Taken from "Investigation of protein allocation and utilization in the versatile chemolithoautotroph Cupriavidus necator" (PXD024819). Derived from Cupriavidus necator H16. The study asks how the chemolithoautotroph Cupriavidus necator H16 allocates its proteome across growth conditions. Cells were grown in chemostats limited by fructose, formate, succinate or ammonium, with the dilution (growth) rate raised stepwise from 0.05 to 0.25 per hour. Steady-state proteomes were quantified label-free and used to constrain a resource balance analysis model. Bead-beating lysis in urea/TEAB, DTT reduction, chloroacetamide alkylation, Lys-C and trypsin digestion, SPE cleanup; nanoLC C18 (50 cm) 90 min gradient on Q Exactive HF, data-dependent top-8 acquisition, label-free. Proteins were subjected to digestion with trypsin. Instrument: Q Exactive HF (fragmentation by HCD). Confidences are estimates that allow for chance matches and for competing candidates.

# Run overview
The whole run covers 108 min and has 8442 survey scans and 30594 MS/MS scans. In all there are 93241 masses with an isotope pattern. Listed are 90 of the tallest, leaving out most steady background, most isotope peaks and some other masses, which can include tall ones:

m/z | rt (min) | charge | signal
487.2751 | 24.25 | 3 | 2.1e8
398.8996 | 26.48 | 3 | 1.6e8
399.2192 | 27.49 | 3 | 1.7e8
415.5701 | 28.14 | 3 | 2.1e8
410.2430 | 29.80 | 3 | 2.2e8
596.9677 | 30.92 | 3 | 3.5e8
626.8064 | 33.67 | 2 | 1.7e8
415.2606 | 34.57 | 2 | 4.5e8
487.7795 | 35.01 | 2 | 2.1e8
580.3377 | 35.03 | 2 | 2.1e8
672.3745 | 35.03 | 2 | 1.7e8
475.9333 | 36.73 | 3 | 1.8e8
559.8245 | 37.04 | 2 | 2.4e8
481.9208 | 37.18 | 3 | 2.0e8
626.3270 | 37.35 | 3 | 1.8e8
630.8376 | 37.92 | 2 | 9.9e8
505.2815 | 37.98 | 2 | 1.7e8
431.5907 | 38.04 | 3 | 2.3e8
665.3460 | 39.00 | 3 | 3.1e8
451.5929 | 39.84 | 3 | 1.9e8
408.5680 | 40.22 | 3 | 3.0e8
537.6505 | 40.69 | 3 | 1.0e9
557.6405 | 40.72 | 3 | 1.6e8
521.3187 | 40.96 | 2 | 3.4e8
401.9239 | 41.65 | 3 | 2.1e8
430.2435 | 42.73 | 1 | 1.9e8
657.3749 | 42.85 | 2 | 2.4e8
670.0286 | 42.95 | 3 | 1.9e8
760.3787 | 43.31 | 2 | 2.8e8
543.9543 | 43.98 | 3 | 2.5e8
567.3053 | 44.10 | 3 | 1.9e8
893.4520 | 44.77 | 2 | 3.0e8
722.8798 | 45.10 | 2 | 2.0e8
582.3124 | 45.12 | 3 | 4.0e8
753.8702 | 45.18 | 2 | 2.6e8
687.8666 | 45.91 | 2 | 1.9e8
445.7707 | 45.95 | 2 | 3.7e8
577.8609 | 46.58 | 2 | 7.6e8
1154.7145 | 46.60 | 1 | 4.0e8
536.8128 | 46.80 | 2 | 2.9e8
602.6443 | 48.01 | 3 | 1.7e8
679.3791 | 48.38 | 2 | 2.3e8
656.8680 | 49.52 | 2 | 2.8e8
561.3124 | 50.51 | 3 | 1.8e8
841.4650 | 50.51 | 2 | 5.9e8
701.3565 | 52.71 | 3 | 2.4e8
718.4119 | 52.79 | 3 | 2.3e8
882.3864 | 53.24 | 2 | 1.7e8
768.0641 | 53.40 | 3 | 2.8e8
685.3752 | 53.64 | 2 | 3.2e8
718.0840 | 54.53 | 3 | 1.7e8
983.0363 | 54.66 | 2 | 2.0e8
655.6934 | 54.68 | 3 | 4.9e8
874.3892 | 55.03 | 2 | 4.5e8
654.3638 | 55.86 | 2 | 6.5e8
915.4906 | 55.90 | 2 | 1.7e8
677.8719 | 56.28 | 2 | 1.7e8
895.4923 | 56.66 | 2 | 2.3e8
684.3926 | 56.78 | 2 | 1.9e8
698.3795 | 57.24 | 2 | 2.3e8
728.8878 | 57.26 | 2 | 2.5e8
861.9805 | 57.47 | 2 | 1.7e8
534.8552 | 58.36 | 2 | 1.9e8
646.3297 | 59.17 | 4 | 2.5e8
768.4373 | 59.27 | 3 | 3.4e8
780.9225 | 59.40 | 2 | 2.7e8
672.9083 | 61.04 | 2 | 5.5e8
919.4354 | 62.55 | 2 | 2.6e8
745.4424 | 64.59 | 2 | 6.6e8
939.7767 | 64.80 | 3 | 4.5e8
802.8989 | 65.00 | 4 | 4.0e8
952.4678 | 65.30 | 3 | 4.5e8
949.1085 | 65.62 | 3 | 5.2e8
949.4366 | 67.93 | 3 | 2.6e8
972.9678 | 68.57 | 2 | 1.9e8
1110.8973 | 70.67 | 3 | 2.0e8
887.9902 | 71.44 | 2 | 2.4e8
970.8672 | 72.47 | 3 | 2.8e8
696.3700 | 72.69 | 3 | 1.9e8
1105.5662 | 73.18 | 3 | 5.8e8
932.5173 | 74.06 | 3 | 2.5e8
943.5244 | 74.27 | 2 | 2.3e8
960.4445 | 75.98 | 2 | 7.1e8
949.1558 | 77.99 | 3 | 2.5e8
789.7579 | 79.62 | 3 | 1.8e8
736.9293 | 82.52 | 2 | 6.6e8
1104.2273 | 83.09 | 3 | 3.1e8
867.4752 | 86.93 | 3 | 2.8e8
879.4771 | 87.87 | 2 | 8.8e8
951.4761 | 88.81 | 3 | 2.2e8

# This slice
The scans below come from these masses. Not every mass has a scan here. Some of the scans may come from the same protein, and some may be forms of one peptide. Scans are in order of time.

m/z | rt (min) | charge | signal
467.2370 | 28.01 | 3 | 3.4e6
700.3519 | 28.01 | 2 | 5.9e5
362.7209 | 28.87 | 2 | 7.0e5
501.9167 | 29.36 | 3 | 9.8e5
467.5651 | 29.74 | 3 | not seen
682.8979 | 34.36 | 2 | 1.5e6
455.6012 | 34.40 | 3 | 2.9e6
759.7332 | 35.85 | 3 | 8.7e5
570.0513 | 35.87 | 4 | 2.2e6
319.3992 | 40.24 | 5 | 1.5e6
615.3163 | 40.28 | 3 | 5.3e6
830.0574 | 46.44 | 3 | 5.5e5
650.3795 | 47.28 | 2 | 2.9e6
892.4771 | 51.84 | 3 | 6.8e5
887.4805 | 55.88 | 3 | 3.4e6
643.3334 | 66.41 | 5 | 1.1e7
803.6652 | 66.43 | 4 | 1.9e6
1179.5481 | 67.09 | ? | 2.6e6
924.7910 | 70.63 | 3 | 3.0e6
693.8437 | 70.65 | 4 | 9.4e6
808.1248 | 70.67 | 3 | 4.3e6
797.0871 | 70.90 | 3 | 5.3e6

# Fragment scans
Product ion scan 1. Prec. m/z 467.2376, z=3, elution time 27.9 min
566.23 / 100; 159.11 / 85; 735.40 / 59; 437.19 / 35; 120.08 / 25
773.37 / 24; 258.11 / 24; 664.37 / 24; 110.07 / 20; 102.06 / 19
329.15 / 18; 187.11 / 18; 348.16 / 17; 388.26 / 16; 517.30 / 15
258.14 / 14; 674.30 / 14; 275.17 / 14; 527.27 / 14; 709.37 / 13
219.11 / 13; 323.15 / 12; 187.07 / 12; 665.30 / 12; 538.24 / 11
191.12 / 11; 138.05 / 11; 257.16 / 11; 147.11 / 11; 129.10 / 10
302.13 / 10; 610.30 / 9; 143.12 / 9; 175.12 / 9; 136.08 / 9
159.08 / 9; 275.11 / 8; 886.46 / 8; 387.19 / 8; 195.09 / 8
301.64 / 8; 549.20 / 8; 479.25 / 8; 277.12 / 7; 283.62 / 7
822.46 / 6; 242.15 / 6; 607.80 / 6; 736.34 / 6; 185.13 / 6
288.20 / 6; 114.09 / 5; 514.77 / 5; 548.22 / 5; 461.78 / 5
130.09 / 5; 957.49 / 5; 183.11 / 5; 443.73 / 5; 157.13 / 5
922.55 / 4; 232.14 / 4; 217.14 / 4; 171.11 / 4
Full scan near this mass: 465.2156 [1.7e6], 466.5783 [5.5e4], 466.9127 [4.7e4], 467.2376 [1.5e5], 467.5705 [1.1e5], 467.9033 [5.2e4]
Annotation: 102.06 [imm(E)], 110.07 [imm(H)], 120.08 [imm(F)], 129.10 [y1-H2O], 130.09 [y1-NH3], 143.12 [int VA-CO], 147.11 [y1], 171.11 [int VA], 191.12 [int AF-CO], 195.09 [b2], 219.11 [int AF], 242.15 [int IQ], 257.16 [y2-H2O], 258.14 [y2-NH3], 275.11 [b6-NH3++], 275.17 [y2], 277.12 [int FE], 283.62 [b6++], 323.15 [b4], 348.16 [int AFE], 388.26 [y3], 437.19 [b5], 517.30 [y4], 538.24 [a6], 548.22 [b6-H2O], 549.20 [b6-NH3], 566.23 [b6], 664.37 [y5], 665.30 [b7], 735.40 [y6], 736.34 [b8]
Assignment: HGGANEVAFEIQK, probability 0.99
Protein: 2-methylcitrate synthase (prpC, Q937N9)

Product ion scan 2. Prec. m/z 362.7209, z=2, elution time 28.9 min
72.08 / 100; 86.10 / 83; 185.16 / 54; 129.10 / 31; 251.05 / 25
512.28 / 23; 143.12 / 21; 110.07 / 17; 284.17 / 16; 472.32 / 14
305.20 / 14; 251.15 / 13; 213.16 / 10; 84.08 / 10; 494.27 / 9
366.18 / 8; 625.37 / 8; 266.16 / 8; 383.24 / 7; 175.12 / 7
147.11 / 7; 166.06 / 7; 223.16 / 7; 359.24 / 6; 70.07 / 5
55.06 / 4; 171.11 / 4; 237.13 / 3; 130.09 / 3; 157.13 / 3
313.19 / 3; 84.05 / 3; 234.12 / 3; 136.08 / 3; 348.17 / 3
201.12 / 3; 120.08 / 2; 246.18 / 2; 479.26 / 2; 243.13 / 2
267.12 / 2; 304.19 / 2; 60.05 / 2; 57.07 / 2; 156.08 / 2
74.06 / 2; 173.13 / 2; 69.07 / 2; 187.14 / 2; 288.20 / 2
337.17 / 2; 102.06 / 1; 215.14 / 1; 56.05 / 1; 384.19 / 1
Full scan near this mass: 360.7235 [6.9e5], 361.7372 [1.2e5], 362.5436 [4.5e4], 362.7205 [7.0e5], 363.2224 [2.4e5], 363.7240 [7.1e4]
Annotation: -
Assignment: not identified

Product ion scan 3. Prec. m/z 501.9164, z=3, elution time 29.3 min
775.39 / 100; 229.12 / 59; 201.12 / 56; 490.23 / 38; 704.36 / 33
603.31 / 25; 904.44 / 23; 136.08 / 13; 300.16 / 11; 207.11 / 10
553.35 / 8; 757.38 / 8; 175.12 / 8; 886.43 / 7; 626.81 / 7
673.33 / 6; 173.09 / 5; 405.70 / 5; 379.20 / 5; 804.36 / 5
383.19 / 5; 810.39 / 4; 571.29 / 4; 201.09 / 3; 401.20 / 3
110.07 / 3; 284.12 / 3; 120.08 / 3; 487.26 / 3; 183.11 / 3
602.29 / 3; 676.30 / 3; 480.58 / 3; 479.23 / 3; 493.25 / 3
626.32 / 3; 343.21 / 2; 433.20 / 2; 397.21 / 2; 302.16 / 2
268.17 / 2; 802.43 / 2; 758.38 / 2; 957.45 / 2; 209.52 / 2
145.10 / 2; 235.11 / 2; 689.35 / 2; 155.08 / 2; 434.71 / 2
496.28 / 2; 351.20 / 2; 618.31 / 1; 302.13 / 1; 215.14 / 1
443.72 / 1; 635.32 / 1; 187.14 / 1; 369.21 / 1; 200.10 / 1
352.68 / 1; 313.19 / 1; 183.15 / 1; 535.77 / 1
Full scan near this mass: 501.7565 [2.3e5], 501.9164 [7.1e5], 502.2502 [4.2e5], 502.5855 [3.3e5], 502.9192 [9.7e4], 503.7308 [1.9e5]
Annotation: 110.07 [imm(H)], 120.08 [imm(F)], 136.08 [imm(Y)], 175.12 [y1], 207.11 [a2], 235.11 [b2], 405.70 [y7++], 479.23 [y8++], 487.26 [y4], 535.77 [y9++], 571.29 [y10++], 602.29 [y5], 626.32 [y11-H2O++], 626.81 [y11-NH3++], 635.32 [y11++], 673.33 [y6], 810.39 [y7], 957.45 [y8]
Assignment: AYQALFHADSQPR, probability 0.99
Protein: UDP-N-acetylmuramate--alanine ligase (H16_A3168, Q0K6X8)

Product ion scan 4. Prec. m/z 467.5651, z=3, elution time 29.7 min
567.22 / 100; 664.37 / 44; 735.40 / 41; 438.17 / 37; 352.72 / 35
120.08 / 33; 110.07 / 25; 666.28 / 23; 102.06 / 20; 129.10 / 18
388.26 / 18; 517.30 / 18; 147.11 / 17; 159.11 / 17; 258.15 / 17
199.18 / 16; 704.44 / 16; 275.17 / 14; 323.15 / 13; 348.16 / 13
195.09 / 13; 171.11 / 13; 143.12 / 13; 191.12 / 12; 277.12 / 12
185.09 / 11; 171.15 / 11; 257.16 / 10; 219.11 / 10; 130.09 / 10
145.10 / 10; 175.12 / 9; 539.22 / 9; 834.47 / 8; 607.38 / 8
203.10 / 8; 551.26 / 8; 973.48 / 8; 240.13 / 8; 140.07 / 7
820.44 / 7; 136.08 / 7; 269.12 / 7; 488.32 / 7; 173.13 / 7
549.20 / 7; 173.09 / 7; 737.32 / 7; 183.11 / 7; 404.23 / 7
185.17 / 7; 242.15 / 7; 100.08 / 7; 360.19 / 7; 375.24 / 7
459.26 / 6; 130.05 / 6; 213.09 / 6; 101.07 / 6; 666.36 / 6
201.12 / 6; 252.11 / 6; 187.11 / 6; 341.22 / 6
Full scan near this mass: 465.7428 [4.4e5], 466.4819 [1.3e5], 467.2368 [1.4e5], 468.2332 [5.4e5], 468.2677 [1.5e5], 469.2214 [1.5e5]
Relative to scan 1, the neutral mass is about 0.98 Da heavier. Recurring here: scan 1's b2, b4, y1, y2, y3, y4, y5 and y6. Shifted by that mass: scan 1's b5 to 438.17, b6 to 567.22, b7 to 666.28, b8 to 737.32.
Annotation: 101.07 [imm(Q)], 102.06 [imm(E)], 110.07 [imm(H)], 120.08 [imm(F)], 129.10 [y1-H2O], 130.09 [y1-NH3], 143.12 [int VA-CO], 147.11 [y1], 171.11 [int VA], 191.12 [int AF-CO], 195.09 [b2], 219.11 [int AF], 242.15 [int IQ], 252.11 [b3], 257.16 [y2-H2O], 258.15 [y2-NH3], 275.17 [y2], 277.12 [int FE], 323.15 [b4], 348.16 [int AFE], 388.26 [y3], 438.17 [b5], 517.30 [y4], 539.22 [a6], 549.20 [b6-H2O], 567.22 [b6], 664.37 [y5], 666.28 [b7], 735.40 [y6], 737.32 [b8], 834.47 [y7]
Assignment: HGGAN[+0.9840]EVAFEIQK, probability 0.99
Protein: 2-methylcitrate synthase (prpC, Q937N9)

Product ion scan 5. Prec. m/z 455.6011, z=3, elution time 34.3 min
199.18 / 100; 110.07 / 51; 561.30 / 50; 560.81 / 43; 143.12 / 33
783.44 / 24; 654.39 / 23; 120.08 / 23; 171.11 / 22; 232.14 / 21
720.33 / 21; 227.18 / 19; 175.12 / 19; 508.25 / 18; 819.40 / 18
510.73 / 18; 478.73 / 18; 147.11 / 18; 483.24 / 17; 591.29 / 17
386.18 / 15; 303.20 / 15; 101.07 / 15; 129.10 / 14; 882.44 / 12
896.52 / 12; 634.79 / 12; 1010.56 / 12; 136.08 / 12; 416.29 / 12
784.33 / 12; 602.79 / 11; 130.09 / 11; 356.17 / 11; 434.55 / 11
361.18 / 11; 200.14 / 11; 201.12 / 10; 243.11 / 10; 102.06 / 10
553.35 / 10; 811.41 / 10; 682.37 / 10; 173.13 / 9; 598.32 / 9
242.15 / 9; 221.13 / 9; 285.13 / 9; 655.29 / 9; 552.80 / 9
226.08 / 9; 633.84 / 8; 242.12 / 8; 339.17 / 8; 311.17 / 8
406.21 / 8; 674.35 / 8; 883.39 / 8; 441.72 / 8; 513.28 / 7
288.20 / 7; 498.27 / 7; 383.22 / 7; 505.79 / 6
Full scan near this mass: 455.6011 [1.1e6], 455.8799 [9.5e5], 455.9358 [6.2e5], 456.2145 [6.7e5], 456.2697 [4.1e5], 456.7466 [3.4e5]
Annotation: 101.07 [imm(Q)], 102.06 [imm(E)], 110.07 [imm(H)], 129.10 [y1-H2O], 130.09 [y1-NH3], 143.12 [int LG-CO], 147.11 [y1], 171.11 [int LG], 199.18 [a2], 227.18 [b2], 242.15 [int IQ], 243.11 [int QN], 303.20 [y3], 383.22 [y7-H2O++], 416.29 [y4], 505.79 [y9++], 553.35 [y5], 560.81 [y10-H2O++], 561.30 [y10-NH3++], 654.39 [y6], 783.44 [y7], 896.52 [y8], 1010.56 [y9]
Assignment: LIQNLETHLGVK, probability 0.99
Protein: Transcriptional regulator (H16_B1111, Q0K272)
Apparently also in the isolation window: PTFHVEM[+15.9949]FEGR, 3+, precursor 455.88. Ions: 175.12 [y1], 232.14 [y2], 361.18 [y3], 483.24 [b4], 508.25 [y4], 655.29 [y5], 784.33 [y6]

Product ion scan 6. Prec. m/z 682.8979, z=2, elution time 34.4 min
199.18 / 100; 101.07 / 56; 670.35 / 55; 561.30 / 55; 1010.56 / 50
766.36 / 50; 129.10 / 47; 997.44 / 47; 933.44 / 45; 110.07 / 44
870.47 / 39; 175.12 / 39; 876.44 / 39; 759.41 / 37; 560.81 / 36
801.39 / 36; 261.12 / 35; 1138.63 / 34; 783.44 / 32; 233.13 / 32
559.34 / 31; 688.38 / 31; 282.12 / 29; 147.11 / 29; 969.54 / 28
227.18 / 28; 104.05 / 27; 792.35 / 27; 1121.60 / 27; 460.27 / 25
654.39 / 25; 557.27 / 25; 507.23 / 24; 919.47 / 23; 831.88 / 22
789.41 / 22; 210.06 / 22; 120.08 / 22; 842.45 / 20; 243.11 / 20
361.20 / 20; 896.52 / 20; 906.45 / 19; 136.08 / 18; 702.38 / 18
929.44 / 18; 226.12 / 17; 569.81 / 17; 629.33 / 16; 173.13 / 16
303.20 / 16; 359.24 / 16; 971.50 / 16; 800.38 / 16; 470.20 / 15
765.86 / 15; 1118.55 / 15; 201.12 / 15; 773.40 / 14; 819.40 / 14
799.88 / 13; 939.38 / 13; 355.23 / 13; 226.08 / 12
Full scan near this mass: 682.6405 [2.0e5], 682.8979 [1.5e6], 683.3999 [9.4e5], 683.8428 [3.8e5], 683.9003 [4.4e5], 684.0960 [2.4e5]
The same neutral mass as scan 5, at another charge and at about the same time. Shared peaks include scan 5's b2, y1, y3, y6, y7, y8 and y9.
Annotation: 101.07 [imm(Q)], 110.07 [imm(H)], 129.10 [y1-H2O], 147.11 [y1], 199.18 [a2], 227.18 [b2], 303.20 [y3], 355.23 [b3], 560.81 [y10-H2O++], 561.30 [y10-NH3++], 569.81 [y10++], 654.39 [y6], 783.44 [y7], 896.52 [y8], 1010.56 [y9], 1121.60 [y10-NH3], 1138.63 [y10]
Assignment: LIQNLETHLGVK, probability 0.99
Protein: Transcriptional regulator (H16_B1111, Q0K272)
Apparently also in the isolation window: RAAEELMQNQSSDLDLAR, 3+, precursor 683.00. Ions: 175.12 [y1], 359.24 [y3], 557.27 [b5], 670.35 [b6], 702.38 [y6], 789.41 [y7], 801.39 [b7], 876.44 [y8], 929.44 [b8], 1118.55 [y10]

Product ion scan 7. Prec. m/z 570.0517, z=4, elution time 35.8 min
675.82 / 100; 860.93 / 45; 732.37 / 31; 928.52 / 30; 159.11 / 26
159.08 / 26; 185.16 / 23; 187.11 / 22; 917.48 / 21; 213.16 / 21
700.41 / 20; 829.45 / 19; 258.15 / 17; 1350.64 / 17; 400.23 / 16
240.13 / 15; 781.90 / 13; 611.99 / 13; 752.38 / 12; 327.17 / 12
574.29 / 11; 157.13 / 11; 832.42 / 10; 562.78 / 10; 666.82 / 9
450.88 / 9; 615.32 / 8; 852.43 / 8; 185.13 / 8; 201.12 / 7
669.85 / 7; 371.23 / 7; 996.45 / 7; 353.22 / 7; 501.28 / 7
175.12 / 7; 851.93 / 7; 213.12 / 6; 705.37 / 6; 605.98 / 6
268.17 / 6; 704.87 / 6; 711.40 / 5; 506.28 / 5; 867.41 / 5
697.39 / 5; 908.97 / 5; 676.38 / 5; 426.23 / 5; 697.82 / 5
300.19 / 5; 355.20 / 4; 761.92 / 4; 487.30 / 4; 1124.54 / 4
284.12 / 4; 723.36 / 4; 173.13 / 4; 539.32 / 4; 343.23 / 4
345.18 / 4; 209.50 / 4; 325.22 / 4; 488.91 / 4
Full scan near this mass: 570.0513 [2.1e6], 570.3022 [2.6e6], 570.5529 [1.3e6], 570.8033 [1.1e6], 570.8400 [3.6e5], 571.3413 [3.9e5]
Annotation: 159.08 [b2], 159.11 [int VS-CO], 173.13 [int TV-CO], 175.12 [y1], 187.11 [int VS], 201.12 [int TV], 240.13 [b3-H2O], 258.15 [b3], 300.19 [int SVL], 327.17 [b4-H2O], 345.18 [b4], 355.20 [int PEK], 371.23 [int VLGT], 400.23 [y4], 426.23 [b5-H2O], 450.88 [y12+++], 501.28 [y5], 539.32 [b6-H2O], 562.78 [y10++], 574.29 [y16+++], 611.99 [y17+++], 615.32 [y6], 666.82 [y12-H2O++], 675.82 [y12++], 697.39 [b8-H2O], 723.36 [y13-H2O++], 732.37 [y13++], 752.38 [y7], 781.90 [y14++], 832.42 [y15++], 851.93 [y16-H2O++], 852.43 [y16-H2O++ 13C], 860.93 [y16++], 867.41 [y8], 908.97 [y17-NH3++], 917.48 [y17++], 996.45 [y9], 1124.54 [y10], 1350.64 [y12]
Assignment: TGVSVLGTVLPEKEDHNTPGAR, probability 0.99
Protein: 2-methylcitrate synthase (prpC, Q937N9)
Apparently also in the isolation window: IVVEGGVAAGIR, 2+, precursor 570.84. Ions: 213.16 [b2], 487.30 [y5], 700.41 [y8], 829.45 [y9], 928.52 [y10]

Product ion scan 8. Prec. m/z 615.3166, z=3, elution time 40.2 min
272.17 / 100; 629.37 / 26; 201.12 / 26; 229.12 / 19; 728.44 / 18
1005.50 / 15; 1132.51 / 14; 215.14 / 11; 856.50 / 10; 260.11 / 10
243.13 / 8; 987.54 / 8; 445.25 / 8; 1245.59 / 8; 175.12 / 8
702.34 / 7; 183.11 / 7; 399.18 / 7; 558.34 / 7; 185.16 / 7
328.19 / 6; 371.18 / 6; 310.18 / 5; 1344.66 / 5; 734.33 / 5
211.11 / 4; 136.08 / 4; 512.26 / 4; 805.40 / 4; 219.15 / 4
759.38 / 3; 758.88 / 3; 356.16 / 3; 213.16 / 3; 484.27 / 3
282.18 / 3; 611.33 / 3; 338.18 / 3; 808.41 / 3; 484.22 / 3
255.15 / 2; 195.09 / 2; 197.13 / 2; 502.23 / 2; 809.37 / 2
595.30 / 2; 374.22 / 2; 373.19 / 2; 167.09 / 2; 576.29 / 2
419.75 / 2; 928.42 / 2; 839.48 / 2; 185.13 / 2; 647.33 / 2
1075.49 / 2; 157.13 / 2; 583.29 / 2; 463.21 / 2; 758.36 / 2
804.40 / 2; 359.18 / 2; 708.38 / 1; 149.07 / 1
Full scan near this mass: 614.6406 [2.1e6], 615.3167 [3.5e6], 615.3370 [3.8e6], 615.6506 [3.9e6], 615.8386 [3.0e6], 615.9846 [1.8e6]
Annotation: 136.08 [imm(Y)], 167.09 [int GH-CO], 175.12 [y1], 185.16 [int VI-CO], 195.09 [int GH], 197.13 [int PV], 201.12 [a2], 211.11 [b2-H2O], 213.16 [int VI], 229.12 [b2], 255.15 [y2-NH3], 272.17 [y2], 310.18 [b3-H2O], 328.19 [b3], 399.18 [int GFGH], 702.34 [y13++], 758.88 [y14++], 759.38 [y14++ 13C], 808.41 [y15++], 809.37 [y7], 1005.50 [y9]
Assignment: EVVIGFGHPVYTTGDPR, probability 0.90
Protein: 2-methylcitrate synthase (prpC, Q937N9)
Apparently also in the isolation window: EIMQVALAQAR, 2+, precursor 615.34. Ions: 243.13 [b2], 374.22 [y3], 445.25 [y4], 502.23 [b4], 558.34 [y5], 629.37 [y6], 728.44 [y7], 856.50 [y8], 987.54 [y9]

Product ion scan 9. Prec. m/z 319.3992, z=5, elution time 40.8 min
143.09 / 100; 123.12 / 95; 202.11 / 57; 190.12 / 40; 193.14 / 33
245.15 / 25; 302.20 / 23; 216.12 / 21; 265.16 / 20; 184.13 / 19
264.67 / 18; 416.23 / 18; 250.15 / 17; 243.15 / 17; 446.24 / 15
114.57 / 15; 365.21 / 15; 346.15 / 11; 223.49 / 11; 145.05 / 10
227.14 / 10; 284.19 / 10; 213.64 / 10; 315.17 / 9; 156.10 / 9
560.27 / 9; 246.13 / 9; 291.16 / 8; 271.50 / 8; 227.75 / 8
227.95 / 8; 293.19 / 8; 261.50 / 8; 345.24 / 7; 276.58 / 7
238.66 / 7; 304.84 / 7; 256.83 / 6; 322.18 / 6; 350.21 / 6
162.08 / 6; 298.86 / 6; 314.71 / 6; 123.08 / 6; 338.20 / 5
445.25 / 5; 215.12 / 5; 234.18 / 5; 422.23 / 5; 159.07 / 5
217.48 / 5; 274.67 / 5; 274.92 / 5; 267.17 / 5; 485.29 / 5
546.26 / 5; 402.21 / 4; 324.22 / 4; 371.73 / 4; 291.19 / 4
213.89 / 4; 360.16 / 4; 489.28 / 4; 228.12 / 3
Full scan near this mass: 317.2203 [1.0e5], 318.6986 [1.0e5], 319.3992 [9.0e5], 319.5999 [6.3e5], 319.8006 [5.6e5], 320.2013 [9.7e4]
Annotation: -
Assignment: no confident match

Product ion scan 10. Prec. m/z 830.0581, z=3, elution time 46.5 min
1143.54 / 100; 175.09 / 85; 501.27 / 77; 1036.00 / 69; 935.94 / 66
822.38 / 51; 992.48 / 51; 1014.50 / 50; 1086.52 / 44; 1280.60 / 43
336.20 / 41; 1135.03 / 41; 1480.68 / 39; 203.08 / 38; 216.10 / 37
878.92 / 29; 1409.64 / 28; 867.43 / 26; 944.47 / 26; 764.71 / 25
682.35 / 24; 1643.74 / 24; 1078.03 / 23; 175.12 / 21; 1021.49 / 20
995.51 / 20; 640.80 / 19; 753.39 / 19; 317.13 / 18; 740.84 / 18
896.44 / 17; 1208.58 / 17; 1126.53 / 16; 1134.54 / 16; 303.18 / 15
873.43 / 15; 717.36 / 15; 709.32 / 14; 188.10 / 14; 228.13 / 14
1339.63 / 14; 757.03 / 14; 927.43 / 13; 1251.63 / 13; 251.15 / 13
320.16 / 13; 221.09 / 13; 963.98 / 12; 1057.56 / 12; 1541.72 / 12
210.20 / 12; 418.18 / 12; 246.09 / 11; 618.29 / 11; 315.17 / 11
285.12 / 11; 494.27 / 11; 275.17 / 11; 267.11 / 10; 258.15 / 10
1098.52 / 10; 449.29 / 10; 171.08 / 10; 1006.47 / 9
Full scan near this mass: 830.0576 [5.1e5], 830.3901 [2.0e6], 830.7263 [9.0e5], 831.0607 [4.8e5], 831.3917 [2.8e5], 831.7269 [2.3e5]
Annotation: 175.09 [a2], 175.12 [y1], 188.10 [int NT-CO], 203.08 [b2], 216.10 [int NT], 228.13 [int LN], 246.09 [int MN], 267.11 [int EH], 315.17 [int SLN], 317.13 [b3], 320.16 [int FTA], 418.18 [b4], 494.27 [y4], 618.29 [b6], 640.80 [y11++], 682.35 [y6], 740.84 [y13++], 753.39 [y7], 822.38 [y14++], 867.43 [y8], 878.92 [y15++], 927.43 [y16-NH3++], 935.94 [y16++], 992.48 [y17++], 1014.50 [y9], 1036.00 [y18++], 1086.52 [y19++], 1134.54 [y20-H2O++], 1135.03 [y20-NH3++], 1143.54 [y10], 1280.60 [y11], 1409.64 [y12], 1480.68 [y13], 1643.74 [y14]
Assignment: AMNTSLNLYAEHEFNASTFTAR, probability 0.99
Protein: 2-methylcitrate synthase (prpC, Q937N9)
Apparently also in the isolation window: VVHIDASEQFLGHLAGVTDPEQK, 3+, precursor 830.76. Ions: 275.17 [y2], 336.20 [b3], 449.29 [b4], 501.27 [y4], 873.43 [y8], 944.47 [y9], 1057.56 [y10], 1251.63 [y12]

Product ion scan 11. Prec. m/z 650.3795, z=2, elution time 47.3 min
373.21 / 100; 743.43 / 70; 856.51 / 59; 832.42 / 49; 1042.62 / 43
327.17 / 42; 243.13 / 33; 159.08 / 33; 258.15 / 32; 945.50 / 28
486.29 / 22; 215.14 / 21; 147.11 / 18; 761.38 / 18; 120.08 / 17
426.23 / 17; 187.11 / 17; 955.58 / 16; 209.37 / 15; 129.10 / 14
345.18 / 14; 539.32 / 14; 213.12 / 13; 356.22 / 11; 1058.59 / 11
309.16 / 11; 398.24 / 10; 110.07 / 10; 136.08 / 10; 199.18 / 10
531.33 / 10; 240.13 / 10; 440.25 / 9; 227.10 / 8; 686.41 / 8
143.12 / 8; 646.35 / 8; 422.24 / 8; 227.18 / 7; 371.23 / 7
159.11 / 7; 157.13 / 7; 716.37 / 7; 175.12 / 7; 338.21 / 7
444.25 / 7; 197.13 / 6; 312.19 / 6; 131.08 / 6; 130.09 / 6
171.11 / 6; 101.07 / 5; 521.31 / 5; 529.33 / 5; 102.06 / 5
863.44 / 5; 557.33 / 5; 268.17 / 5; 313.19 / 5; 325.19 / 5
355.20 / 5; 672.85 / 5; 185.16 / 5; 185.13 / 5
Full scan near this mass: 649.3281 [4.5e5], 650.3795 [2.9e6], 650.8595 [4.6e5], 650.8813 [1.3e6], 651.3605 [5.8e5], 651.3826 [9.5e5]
Compared with scan 7, the neutral mass is about 977.43 Da lighter. Recurring here: that scan's b2, b3 and b4. Shifted by that mass: scan 7's y10 to 147.11 (y1 here), y12 to 373.21 (y3 here).
Annotation: 102.06 [imm(E)], 129.10 [y1-H2O], 130.09 [y1-NH3], 131.08 [a2], 143.12 [int LG-CO], 147.11 [y1], 159.08 [b2], 159.11 [int VS-CO], 171.11 [int LG], 187.11 [int VS], 227.10 [int PE], 240.13 [b3-H2O], 258.15 [b3], 327.17 [b4-H2O], 345.18 [b4], 355.20 [y3-H2O], 371.23 [int VLGT], 373.21 [y3], 426.23 [b5-H2O], 444.25 [b5], 486.29 [y4], 529.33 [a6], 539.32 [b6-H2O], 557.33 [b6], 686.41 [y6], 743.43 [y7], 856.51 [y8], 955.58 [y9], 1042.62 [y10]
Assignment: TGVSVLGTVLPEK, probability 0.99
Protein: 2-methylcitrate synthase (prpC, Q937N9)

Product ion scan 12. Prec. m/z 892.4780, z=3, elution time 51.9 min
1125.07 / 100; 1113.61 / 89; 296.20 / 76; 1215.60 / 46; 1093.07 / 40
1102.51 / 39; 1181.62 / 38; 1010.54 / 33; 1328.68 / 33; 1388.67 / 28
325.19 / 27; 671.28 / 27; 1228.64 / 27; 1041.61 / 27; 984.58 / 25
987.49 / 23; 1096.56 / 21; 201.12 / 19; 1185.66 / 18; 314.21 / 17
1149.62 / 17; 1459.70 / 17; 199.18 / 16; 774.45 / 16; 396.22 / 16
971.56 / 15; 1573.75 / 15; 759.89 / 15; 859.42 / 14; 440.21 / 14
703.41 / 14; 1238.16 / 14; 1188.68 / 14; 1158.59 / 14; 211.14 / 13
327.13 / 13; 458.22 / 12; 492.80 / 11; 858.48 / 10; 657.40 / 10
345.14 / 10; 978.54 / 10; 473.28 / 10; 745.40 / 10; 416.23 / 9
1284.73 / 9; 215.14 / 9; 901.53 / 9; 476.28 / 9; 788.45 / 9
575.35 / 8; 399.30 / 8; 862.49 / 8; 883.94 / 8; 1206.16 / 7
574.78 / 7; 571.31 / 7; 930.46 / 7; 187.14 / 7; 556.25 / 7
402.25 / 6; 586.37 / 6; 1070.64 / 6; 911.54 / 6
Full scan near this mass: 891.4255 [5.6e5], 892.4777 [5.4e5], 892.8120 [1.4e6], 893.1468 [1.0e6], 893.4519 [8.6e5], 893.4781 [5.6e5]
Annotation: 201.12 [b2], 296.20 [b3-H2O], 314.21 [b3], 476.28 [y4], 492.80 [y9++], 575.35 [y5], 703.41 [y6], 774.45 [y7], 911.54 [b9], 978.54 [y19-CH4SO++], 984.58 [y9], 1010.54 [y19++], 1041.61 [y10], 1093.07 [y22-CH4SO++], 1096.56 [y21++], 1125.07 [y22++], 1149.62 [y23-CH4SO++], 1181.62 [y23++], 1188.68 [y11], 1206.16 [y24-CH4SO++], 1238.16 [y24++]
Assignment: VTLIGGDVRPSSM[+15.9949]GTFGPLAQVTLSR, probability 0.99
Protein: DeoR/GlpR transcriptional regulator (H16_B0320, Q0K4F4)

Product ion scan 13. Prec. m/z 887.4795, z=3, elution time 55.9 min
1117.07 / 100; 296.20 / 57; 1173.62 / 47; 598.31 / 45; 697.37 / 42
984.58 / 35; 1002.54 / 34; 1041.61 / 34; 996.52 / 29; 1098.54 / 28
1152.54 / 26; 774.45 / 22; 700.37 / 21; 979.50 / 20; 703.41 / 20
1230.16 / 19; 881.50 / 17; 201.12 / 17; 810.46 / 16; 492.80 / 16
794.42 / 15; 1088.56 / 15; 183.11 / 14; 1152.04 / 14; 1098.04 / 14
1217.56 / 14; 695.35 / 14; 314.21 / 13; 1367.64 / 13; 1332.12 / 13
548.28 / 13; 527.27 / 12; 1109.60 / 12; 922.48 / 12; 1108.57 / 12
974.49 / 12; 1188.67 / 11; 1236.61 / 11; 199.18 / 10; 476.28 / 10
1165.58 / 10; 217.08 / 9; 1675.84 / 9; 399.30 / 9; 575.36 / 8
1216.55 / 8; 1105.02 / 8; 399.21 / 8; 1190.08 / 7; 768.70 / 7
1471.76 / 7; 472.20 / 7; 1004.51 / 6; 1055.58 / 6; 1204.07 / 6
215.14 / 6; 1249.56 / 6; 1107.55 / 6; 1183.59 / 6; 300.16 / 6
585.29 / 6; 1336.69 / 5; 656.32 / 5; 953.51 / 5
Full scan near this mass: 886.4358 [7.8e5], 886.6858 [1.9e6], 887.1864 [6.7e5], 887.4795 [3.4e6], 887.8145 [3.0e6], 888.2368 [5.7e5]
Annotation: 183.11 [b2-H2O], 201.12 [b2], 215.14 [int TL], 296.20 [b3-H2O], 314.21 [b3], 476.28 [y4], 492.80 [y9++], 575.36 [y5], 703.41 [y6], 774.45 [y7], 984.58 [y9], 1002.54 [y19++], 1041.61 [y10], 1088.56 [y21++], 1108.57 [y22-NH3++], 1117.07 [y22++], 1173.62 [y23++], 1188.67 [y11], 1230.16 [y24++], 1471.76 [b15], 1675.84 [b17]
Assignment: VTLIGGDVRPSSMGTFGPLAQVTLSR with an M+1 precursor, probability 0.90
Protein: DeoR/GlpR transcriptional regulator (H16_B0320, Q0K4F4)

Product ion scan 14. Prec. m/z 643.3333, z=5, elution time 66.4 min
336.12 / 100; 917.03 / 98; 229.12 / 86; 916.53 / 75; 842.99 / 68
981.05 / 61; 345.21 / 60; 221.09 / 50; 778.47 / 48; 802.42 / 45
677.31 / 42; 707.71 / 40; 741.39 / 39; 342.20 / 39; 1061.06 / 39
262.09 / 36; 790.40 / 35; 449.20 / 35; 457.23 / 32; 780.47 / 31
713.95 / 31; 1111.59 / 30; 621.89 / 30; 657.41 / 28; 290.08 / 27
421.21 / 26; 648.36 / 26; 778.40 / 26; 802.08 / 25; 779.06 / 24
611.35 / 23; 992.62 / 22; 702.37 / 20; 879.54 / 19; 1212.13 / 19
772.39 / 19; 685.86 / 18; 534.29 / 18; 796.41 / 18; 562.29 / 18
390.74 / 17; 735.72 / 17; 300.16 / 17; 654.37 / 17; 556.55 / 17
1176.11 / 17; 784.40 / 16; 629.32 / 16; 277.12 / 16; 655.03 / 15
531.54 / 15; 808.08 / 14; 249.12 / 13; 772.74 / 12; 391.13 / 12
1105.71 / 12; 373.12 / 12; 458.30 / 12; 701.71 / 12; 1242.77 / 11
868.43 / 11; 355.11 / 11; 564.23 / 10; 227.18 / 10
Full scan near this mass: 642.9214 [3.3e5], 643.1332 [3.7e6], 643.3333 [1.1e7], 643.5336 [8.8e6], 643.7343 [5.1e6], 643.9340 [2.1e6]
Annotation: 221.09 [b2], 227.18 [int IL], 229.12 [int DI], 249.12 [int EF-CO], 262.09 [int TC[+57.0215]], 277.12 [int EF], 290.08 [int C[+57.0215]E], 300.16 [int DIA], 336.12 [b3], 342.20 [int DIL], 345.21 [y3], 373.12 [int ETC[+57.0215]-H2O], 390.74 [y7++], 391.13 [int ETC[+57.0215]], 421.21 [a4], 449.20 [b4], 457.23 [int DILD], 458.30 [y4], 534.29 [a5], 562.29 [b5], 611.35 [y16+++], 621.89 [y11++], 654.37 [y17+++], 657.41 [y12++], 677.31 [b6], 707.71 [y18+++], 713.95 [y13++], 741.39 [y19+++], 772.39 [b7-H2O], 778.47 [y14++], 780.47 [y7], 784.40 [y20+++], 790.40 [b7], 808.08 [y21+++], 842.99 [y15++], 879.54 [y8], 916.53 [y16++], 917.03 [y16++ 13C], 981.05 [y17++], 992.62 [y9], 1061.06 [y18++], 1105.71 [y10], 1111.59 [y19++], 1176.11 [y20++], 1242.77 [y11]
Assignment: GYDILDIAETC[+57.0215]EFEEIAHLLVHGKLPTK with an M+1 precursor, probability 0.99
Protein: 2-methylcitrate synthase (prpC, Q937N9)

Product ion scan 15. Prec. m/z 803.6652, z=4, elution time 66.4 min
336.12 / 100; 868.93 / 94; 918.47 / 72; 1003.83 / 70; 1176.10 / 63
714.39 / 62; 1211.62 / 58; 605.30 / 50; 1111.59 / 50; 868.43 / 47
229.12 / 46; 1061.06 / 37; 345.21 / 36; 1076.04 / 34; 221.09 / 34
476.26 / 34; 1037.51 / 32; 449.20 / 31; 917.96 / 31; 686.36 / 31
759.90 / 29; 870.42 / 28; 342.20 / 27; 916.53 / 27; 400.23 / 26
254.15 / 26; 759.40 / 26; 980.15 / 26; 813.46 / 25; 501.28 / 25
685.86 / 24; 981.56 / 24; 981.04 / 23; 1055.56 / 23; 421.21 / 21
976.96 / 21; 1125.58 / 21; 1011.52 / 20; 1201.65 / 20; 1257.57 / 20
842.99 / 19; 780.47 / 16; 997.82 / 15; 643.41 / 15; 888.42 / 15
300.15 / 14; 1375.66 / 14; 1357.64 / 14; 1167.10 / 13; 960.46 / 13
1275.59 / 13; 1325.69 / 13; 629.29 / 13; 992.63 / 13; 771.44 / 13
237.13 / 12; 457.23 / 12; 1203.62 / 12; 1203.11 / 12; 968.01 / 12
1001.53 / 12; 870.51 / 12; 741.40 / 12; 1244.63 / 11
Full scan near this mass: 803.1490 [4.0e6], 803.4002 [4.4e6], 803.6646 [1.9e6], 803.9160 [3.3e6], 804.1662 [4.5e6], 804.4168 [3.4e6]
Annotation: 221.09 [b2], 300.15 [int DIA], 336.12 [b3], 342.20 [int DIL], 345.21 [y3], 421.21 [a4], 449.20 [b4], 457.23 [int DILD], 643.41 [y6], 741.40 [y19+++], 780.47 [y7], 842.99 [y15++], 916.53 [y16++], 981.04 [y17++], 992.63 [y9], 1061.06 [y18++], 1111.59 [y19++], 1167.10 [y20-H2O++], 1176.10 [y20++], 1203.11 [y21-NH3++], 1211.62 [y21++], 1325.69 [y23++]
Assignment: GYDILDIAETC[+57.0215]EFEEIAHLLVHGKLPTK, probability 0.99
Protein: 2-methylcitrate synthase (prpC, Q937N9)
Apparently also in the isolation window: VTAFDSTHTVESVVMSFIVNRPADEPGFR, 4+, precursor 802.90. Ions: 476.26 [y4], 605.30 [y5], 888.42 [y8], 1275.59 [b12]

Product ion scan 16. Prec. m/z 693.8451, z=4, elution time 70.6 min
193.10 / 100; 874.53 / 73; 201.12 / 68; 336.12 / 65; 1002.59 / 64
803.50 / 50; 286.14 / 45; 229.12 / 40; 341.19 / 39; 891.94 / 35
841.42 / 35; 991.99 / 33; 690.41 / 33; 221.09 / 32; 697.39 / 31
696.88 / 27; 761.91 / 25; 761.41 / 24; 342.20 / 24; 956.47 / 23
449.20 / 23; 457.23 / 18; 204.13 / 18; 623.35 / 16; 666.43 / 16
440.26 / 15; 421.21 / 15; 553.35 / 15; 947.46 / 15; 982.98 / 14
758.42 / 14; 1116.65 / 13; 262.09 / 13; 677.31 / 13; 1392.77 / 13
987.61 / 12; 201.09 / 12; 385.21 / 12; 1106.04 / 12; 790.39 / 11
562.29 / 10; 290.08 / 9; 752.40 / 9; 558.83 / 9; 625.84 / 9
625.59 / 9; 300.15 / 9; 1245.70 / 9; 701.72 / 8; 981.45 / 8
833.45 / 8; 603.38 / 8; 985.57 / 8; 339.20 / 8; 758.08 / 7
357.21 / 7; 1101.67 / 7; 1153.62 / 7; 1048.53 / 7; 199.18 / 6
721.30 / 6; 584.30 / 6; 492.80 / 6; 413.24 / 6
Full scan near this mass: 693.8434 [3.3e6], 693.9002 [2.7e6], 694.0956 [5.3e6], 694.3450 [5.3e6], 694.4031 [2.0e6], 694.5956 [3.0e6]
Relative to scan 15, this peptide measures about 439.28 Da lighter. The peaks in common include that scan's b2, b3 and b4. Shifted by that mass, divided by the ion's charge: scan 15's y6 to 204.13 (y2 here), y7 to 341.19 (y3 here), y9 to 553.35 (y5 here), y15++ to 623.35 (y11++ here), y16++ to 696.88 (y12++ here).
Annotation: 193.10 [a2], 201.09 [int AE], 201.12 [int DI-CO], 204.13 [y2], 221.09 [b2], 229.12 [int DI], 262.09 [int TC[+57.0215]], 290.08 [int C[+57.0215]E], 300.15 [int DIA], 336.12 [b3], 341.19 [y3], 342.20 [int DIL], 413.24 [int LDIA], 421.21 [a4], 440.26 [y4], 449.20 [b4], 457.23 [int DILD], 553.35 [y5], 558.83 [y10++], 562.29 [b5], 623.35 [y11++], 666.43 [y6], 677.31 [b6], 696.88 [y12++], 697.39 [y12++ 13C], 752.40 [y13-H2O++], 761.41 [y13++], 761.91 [y13++ 13C], 790.39 [b7], 803.50 [y7], 841.42 [y14++], 874.53 [y8], 891.94 [y15++], 947.46 [y16-H2O++], 956.47 [y16++], 982.98 [y17-H2O++], 987.61 [y9], 991.99 [y17++], 1048.53 [y18++], 1106.04 [y19++], 1116.65 [y10], 1245.70 [y11], 1392.77 [y12]
Assignment: GYDILDIAETC[+57.0215]EFEEIAHLLVHGK, probability 0.99
Protein: 2-methylcitrate synthase (prpC, Q937N9)

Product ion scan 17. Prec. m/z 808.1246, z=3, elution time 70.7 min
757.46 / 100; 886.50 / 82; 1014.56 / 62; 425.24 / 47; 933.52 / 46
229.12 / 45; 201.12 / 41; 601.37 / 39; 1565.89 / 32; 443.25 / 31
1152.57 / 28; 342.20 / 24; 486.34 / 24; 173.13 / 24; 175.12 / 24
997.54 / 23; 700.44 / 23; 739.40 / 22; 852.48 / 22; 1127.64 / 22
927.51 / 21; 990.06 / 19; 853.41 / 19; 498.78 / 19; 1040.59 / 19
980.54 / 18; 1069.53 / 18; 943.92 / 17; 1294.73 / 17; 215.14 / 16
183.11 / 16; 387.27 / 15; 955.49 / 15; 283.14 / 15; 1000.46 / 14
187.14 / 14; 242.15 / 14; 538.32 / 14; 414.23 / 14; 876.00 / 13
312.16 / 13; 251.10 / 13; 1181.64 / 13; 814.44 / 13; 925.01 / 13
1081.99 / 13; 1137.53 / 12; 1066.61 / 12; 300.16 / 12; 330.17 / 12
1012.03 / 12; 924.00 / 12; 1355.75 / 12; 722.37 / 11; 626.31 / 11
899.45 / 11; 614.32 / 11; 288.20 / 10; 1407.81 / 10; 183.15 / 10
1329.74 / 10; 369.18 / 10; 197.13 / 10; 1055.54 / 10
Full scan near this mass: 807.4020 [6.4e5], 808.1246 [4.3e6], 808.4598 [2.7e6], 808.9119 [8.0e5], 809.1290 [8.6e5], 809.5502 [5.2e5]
Annotation: 175.12 [y1], 187.14 [int LT-CO], 197.13 [int LT-H2O], 201.12 [a2], 215.14 [int LT], 229.12 [b2], 242.15 [int LQ], 288.20 [y2], 312.16 [int DLT-H2O], 330.17 [int DLT], 342.20 [b3], 387.27 [y3], 414.23 [int IN[+0.9840]GK], 425.24 [b4-H2O], 443.25 [b4], 486.34 [y4], 498.78 [y9-H2O++], 538.32 [b5-H2O], 601.37 [y5], 700.44 [y6], 757.46 [y7], 876.00 [y16++], 886.50 [y8], 925.01 [y17-NH3++], 933.52 [y17++], 990.06 [y18++], 997.54 [y9-NH3], 1014.56 [y9], 1040.59 [y19++], 1066.61 [b10], 1127.64 [y10], 1181.64 [b11], 1294.73 [b12], 1355.75 [y12], 1407.81 [b13], 1565.89 [y14]
Assignment: LDLTIN[+0.9840]GKPIDLLQEGVDVVLR with an M+1 precursor, probability 0.90
Protein: Transcriptional regulator (H16_B1111, Q0K272)

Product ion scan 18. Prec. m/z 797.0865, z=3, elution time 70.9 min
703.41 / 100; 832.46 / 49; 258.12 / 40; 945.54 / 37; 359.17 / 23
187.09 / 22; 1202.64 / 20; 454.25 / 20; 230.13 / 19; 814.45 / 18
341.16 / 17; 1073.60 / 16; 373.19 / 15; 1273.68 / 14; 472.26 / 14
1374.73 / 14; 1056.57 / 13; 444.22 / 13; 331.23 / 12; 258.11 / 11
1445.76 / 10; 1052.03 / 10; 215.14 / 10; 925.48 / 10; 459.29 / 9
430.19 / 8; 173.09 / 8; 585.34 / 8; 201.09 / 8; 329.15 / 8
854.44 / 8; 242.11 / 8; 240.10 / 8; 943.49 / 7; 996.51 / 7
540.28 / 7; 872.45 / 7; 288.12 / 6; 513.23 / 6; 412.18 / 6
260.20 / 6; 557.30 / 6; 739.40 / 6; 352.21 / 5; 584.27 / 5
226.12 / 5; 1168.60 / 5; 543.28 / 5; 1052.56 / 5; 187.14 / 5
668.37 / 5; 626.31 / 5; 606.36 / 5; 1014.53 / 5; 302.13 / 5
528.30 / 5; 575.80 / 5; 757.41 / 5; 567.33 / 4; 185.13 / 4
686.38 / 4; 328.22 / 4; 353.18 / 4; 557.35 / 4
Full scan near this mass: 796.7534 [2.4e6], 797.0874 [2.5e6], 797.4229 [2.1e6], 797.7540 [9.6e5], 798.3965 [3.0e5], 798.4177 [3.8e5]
Annotation: 173.09 [int AT], 185.13 [int AL], 187.14 [int TL-CO], 201.09 [int AE], 215.14 [int TL], 230.13 [a2], 240.10 [int EQ-H2O], 258.11 [int EQ], 258.12 [b2], 260.20 [y2], 288.12 [int TDA], 302.13 [int TAE], 328.22 [int TLI], 329.15 [int AEQ], 331.23 [y3], 341.16 [b3-H2O], 352.21 [y6++], 359.17 [b3], 373.19 [int PFQ], 430.19 [int TAEQ], 444.22 [int PFQA], 454.25 [b4-H2O], 459.29 [y4], 472.26 [b4], 528.30 [y9-H2O++], 567.33 [b5-H2O], 585.34 [b5], 606.36 [y5], 686.38 [b6], 703.41 [y6], 814.45 [y7-H2O], 832.46 [y7], 854.44 [b8-H2O], 872.45 [b8], 925.48 [b9-H2O], 943.49 [b9], 945.54 [y8], 996.51 [b10-H2O], 1014.53 [b10], 1056.57 [y9-NH3], 1073.60 [y9], 1168.60 [b12-H2O], 1202.64 [y10], 1273.68 [y11], 1374.73 [y12], 1445.76 [y13]
Assignment: AWTLITDAAATAEQLEPFQALK with an M+1 precursor, probability 0.99
Protein: DeoR/GlpR transcriptional regulator (H16_B0320, Q0K4F4)

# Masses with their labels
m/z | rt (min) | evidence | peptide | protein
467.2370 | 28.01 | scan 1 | HGGANEVAFEIQK | prpC
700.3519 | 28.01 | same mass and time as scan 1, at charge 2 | HGGANEVAFEIQK | prpC
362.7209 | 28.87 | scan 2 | unlabelled | -
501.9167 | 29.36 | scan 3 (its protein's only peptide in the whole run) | AYQALFHADSQPR | UDP-N-acetylmuramate--alanine ligase (Q0K6X8) (rests on one peptide)
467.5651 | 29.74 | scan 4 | HGGAN[+0.9840]EVAFEIQK | prpC
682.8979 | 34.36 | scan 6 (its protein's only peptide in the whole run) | LIQNLETHLGVK | Transcriptional regulator (Q0K272) (rests on one peptide)
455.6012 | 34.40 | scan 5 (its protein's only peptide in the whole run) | LIQNLETHLGVK | Transcriptional regulator (Q0K272) (rests on one peptide)
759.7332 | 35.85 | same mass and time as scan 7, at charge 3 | TGVSVLGTVLPEKEDHNTPGAR | prpC
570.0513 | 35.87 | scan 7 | TGVSVLGTVLPEKEDHNTPGAR | prpC
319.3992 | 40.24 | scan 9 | unlabelled | -
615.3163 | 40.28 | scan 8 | EVVIGFGHPVYTTGDPR | prpC
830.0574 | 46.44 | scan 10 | AMNTSLNLYAEHEFNASTFTAR | prpC
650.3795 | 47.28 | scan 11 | TGVSVLGTVLPEK | prpC
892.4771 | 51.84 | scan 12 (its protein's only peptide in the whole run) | VTLIGGDVRPSSM[+15.9949]GTFGPLAQVTLSR | DeoR/GlpR transcriptional regulator (Q0K4F4) (rests on one peptide)
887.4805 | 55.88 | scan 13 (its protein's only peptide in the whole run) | VTLIGGDVRPSSMGTFGPLAQVTLSR with an M+1 precursor | DeoR/GlpR transcriptional regulator (Q0K4F4) (rests on one peptide)
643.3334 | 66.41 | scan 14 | GYDILDIAETC[+57.0215]EFEEIAHLLVHGKLPTK with an M+1 precursor | prpC
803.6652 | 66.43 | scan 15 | GYDILDIAETC[+57.0215]EFEEIAHLLVHGKLPTK | prpC
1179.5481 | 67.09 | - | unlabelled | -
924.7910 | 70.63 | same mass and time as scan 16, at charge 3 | GYDILDIAETC[+57.0215]EFEEIAHLLVHGK | prpC
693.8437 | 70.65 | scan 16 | GYDILDIAETC[+57.0215]EFEEIAHLLVHGK | prpC
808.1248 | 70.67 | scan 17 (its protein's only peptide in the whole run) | LDLTIN[+0.9840]GKPIDLLQEGVDVVLR with an M+1 precursor | Transcriptional regulator (Q0K272) (rests on one peptide)
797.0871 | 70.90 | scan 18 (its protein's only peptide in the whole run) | AWTLITDAAATAEQLEPFQALK with an M+1 precursor | DeoR/GlpR transcriptional regulator (Q0K4F4) (rests on one peptide)

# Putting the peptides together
- Scans 1, 4, 7, 8, 10, 11, 14, 15 and 16: 7 peptides of 2-methylcitrate synthase (prpC, Q937N9). These scans cover residues 42-69, 108-129, 185-206, 231-243 and 263-279 of its 385 residues.
- Scans 5, 6 and 17: 2 peptides of Transcriptional regulator (H16_B1111, Q0K272). These scans cover residues 36-47 and 123-144 of its 311 residues.
- Scans 12, 13 and 18: 2 peptides of DeoR/GlpR transcriptional regulator (H16_B0320, Q0K4F4). These scans cover residues 141-166 and 229-250 of its 259 residues.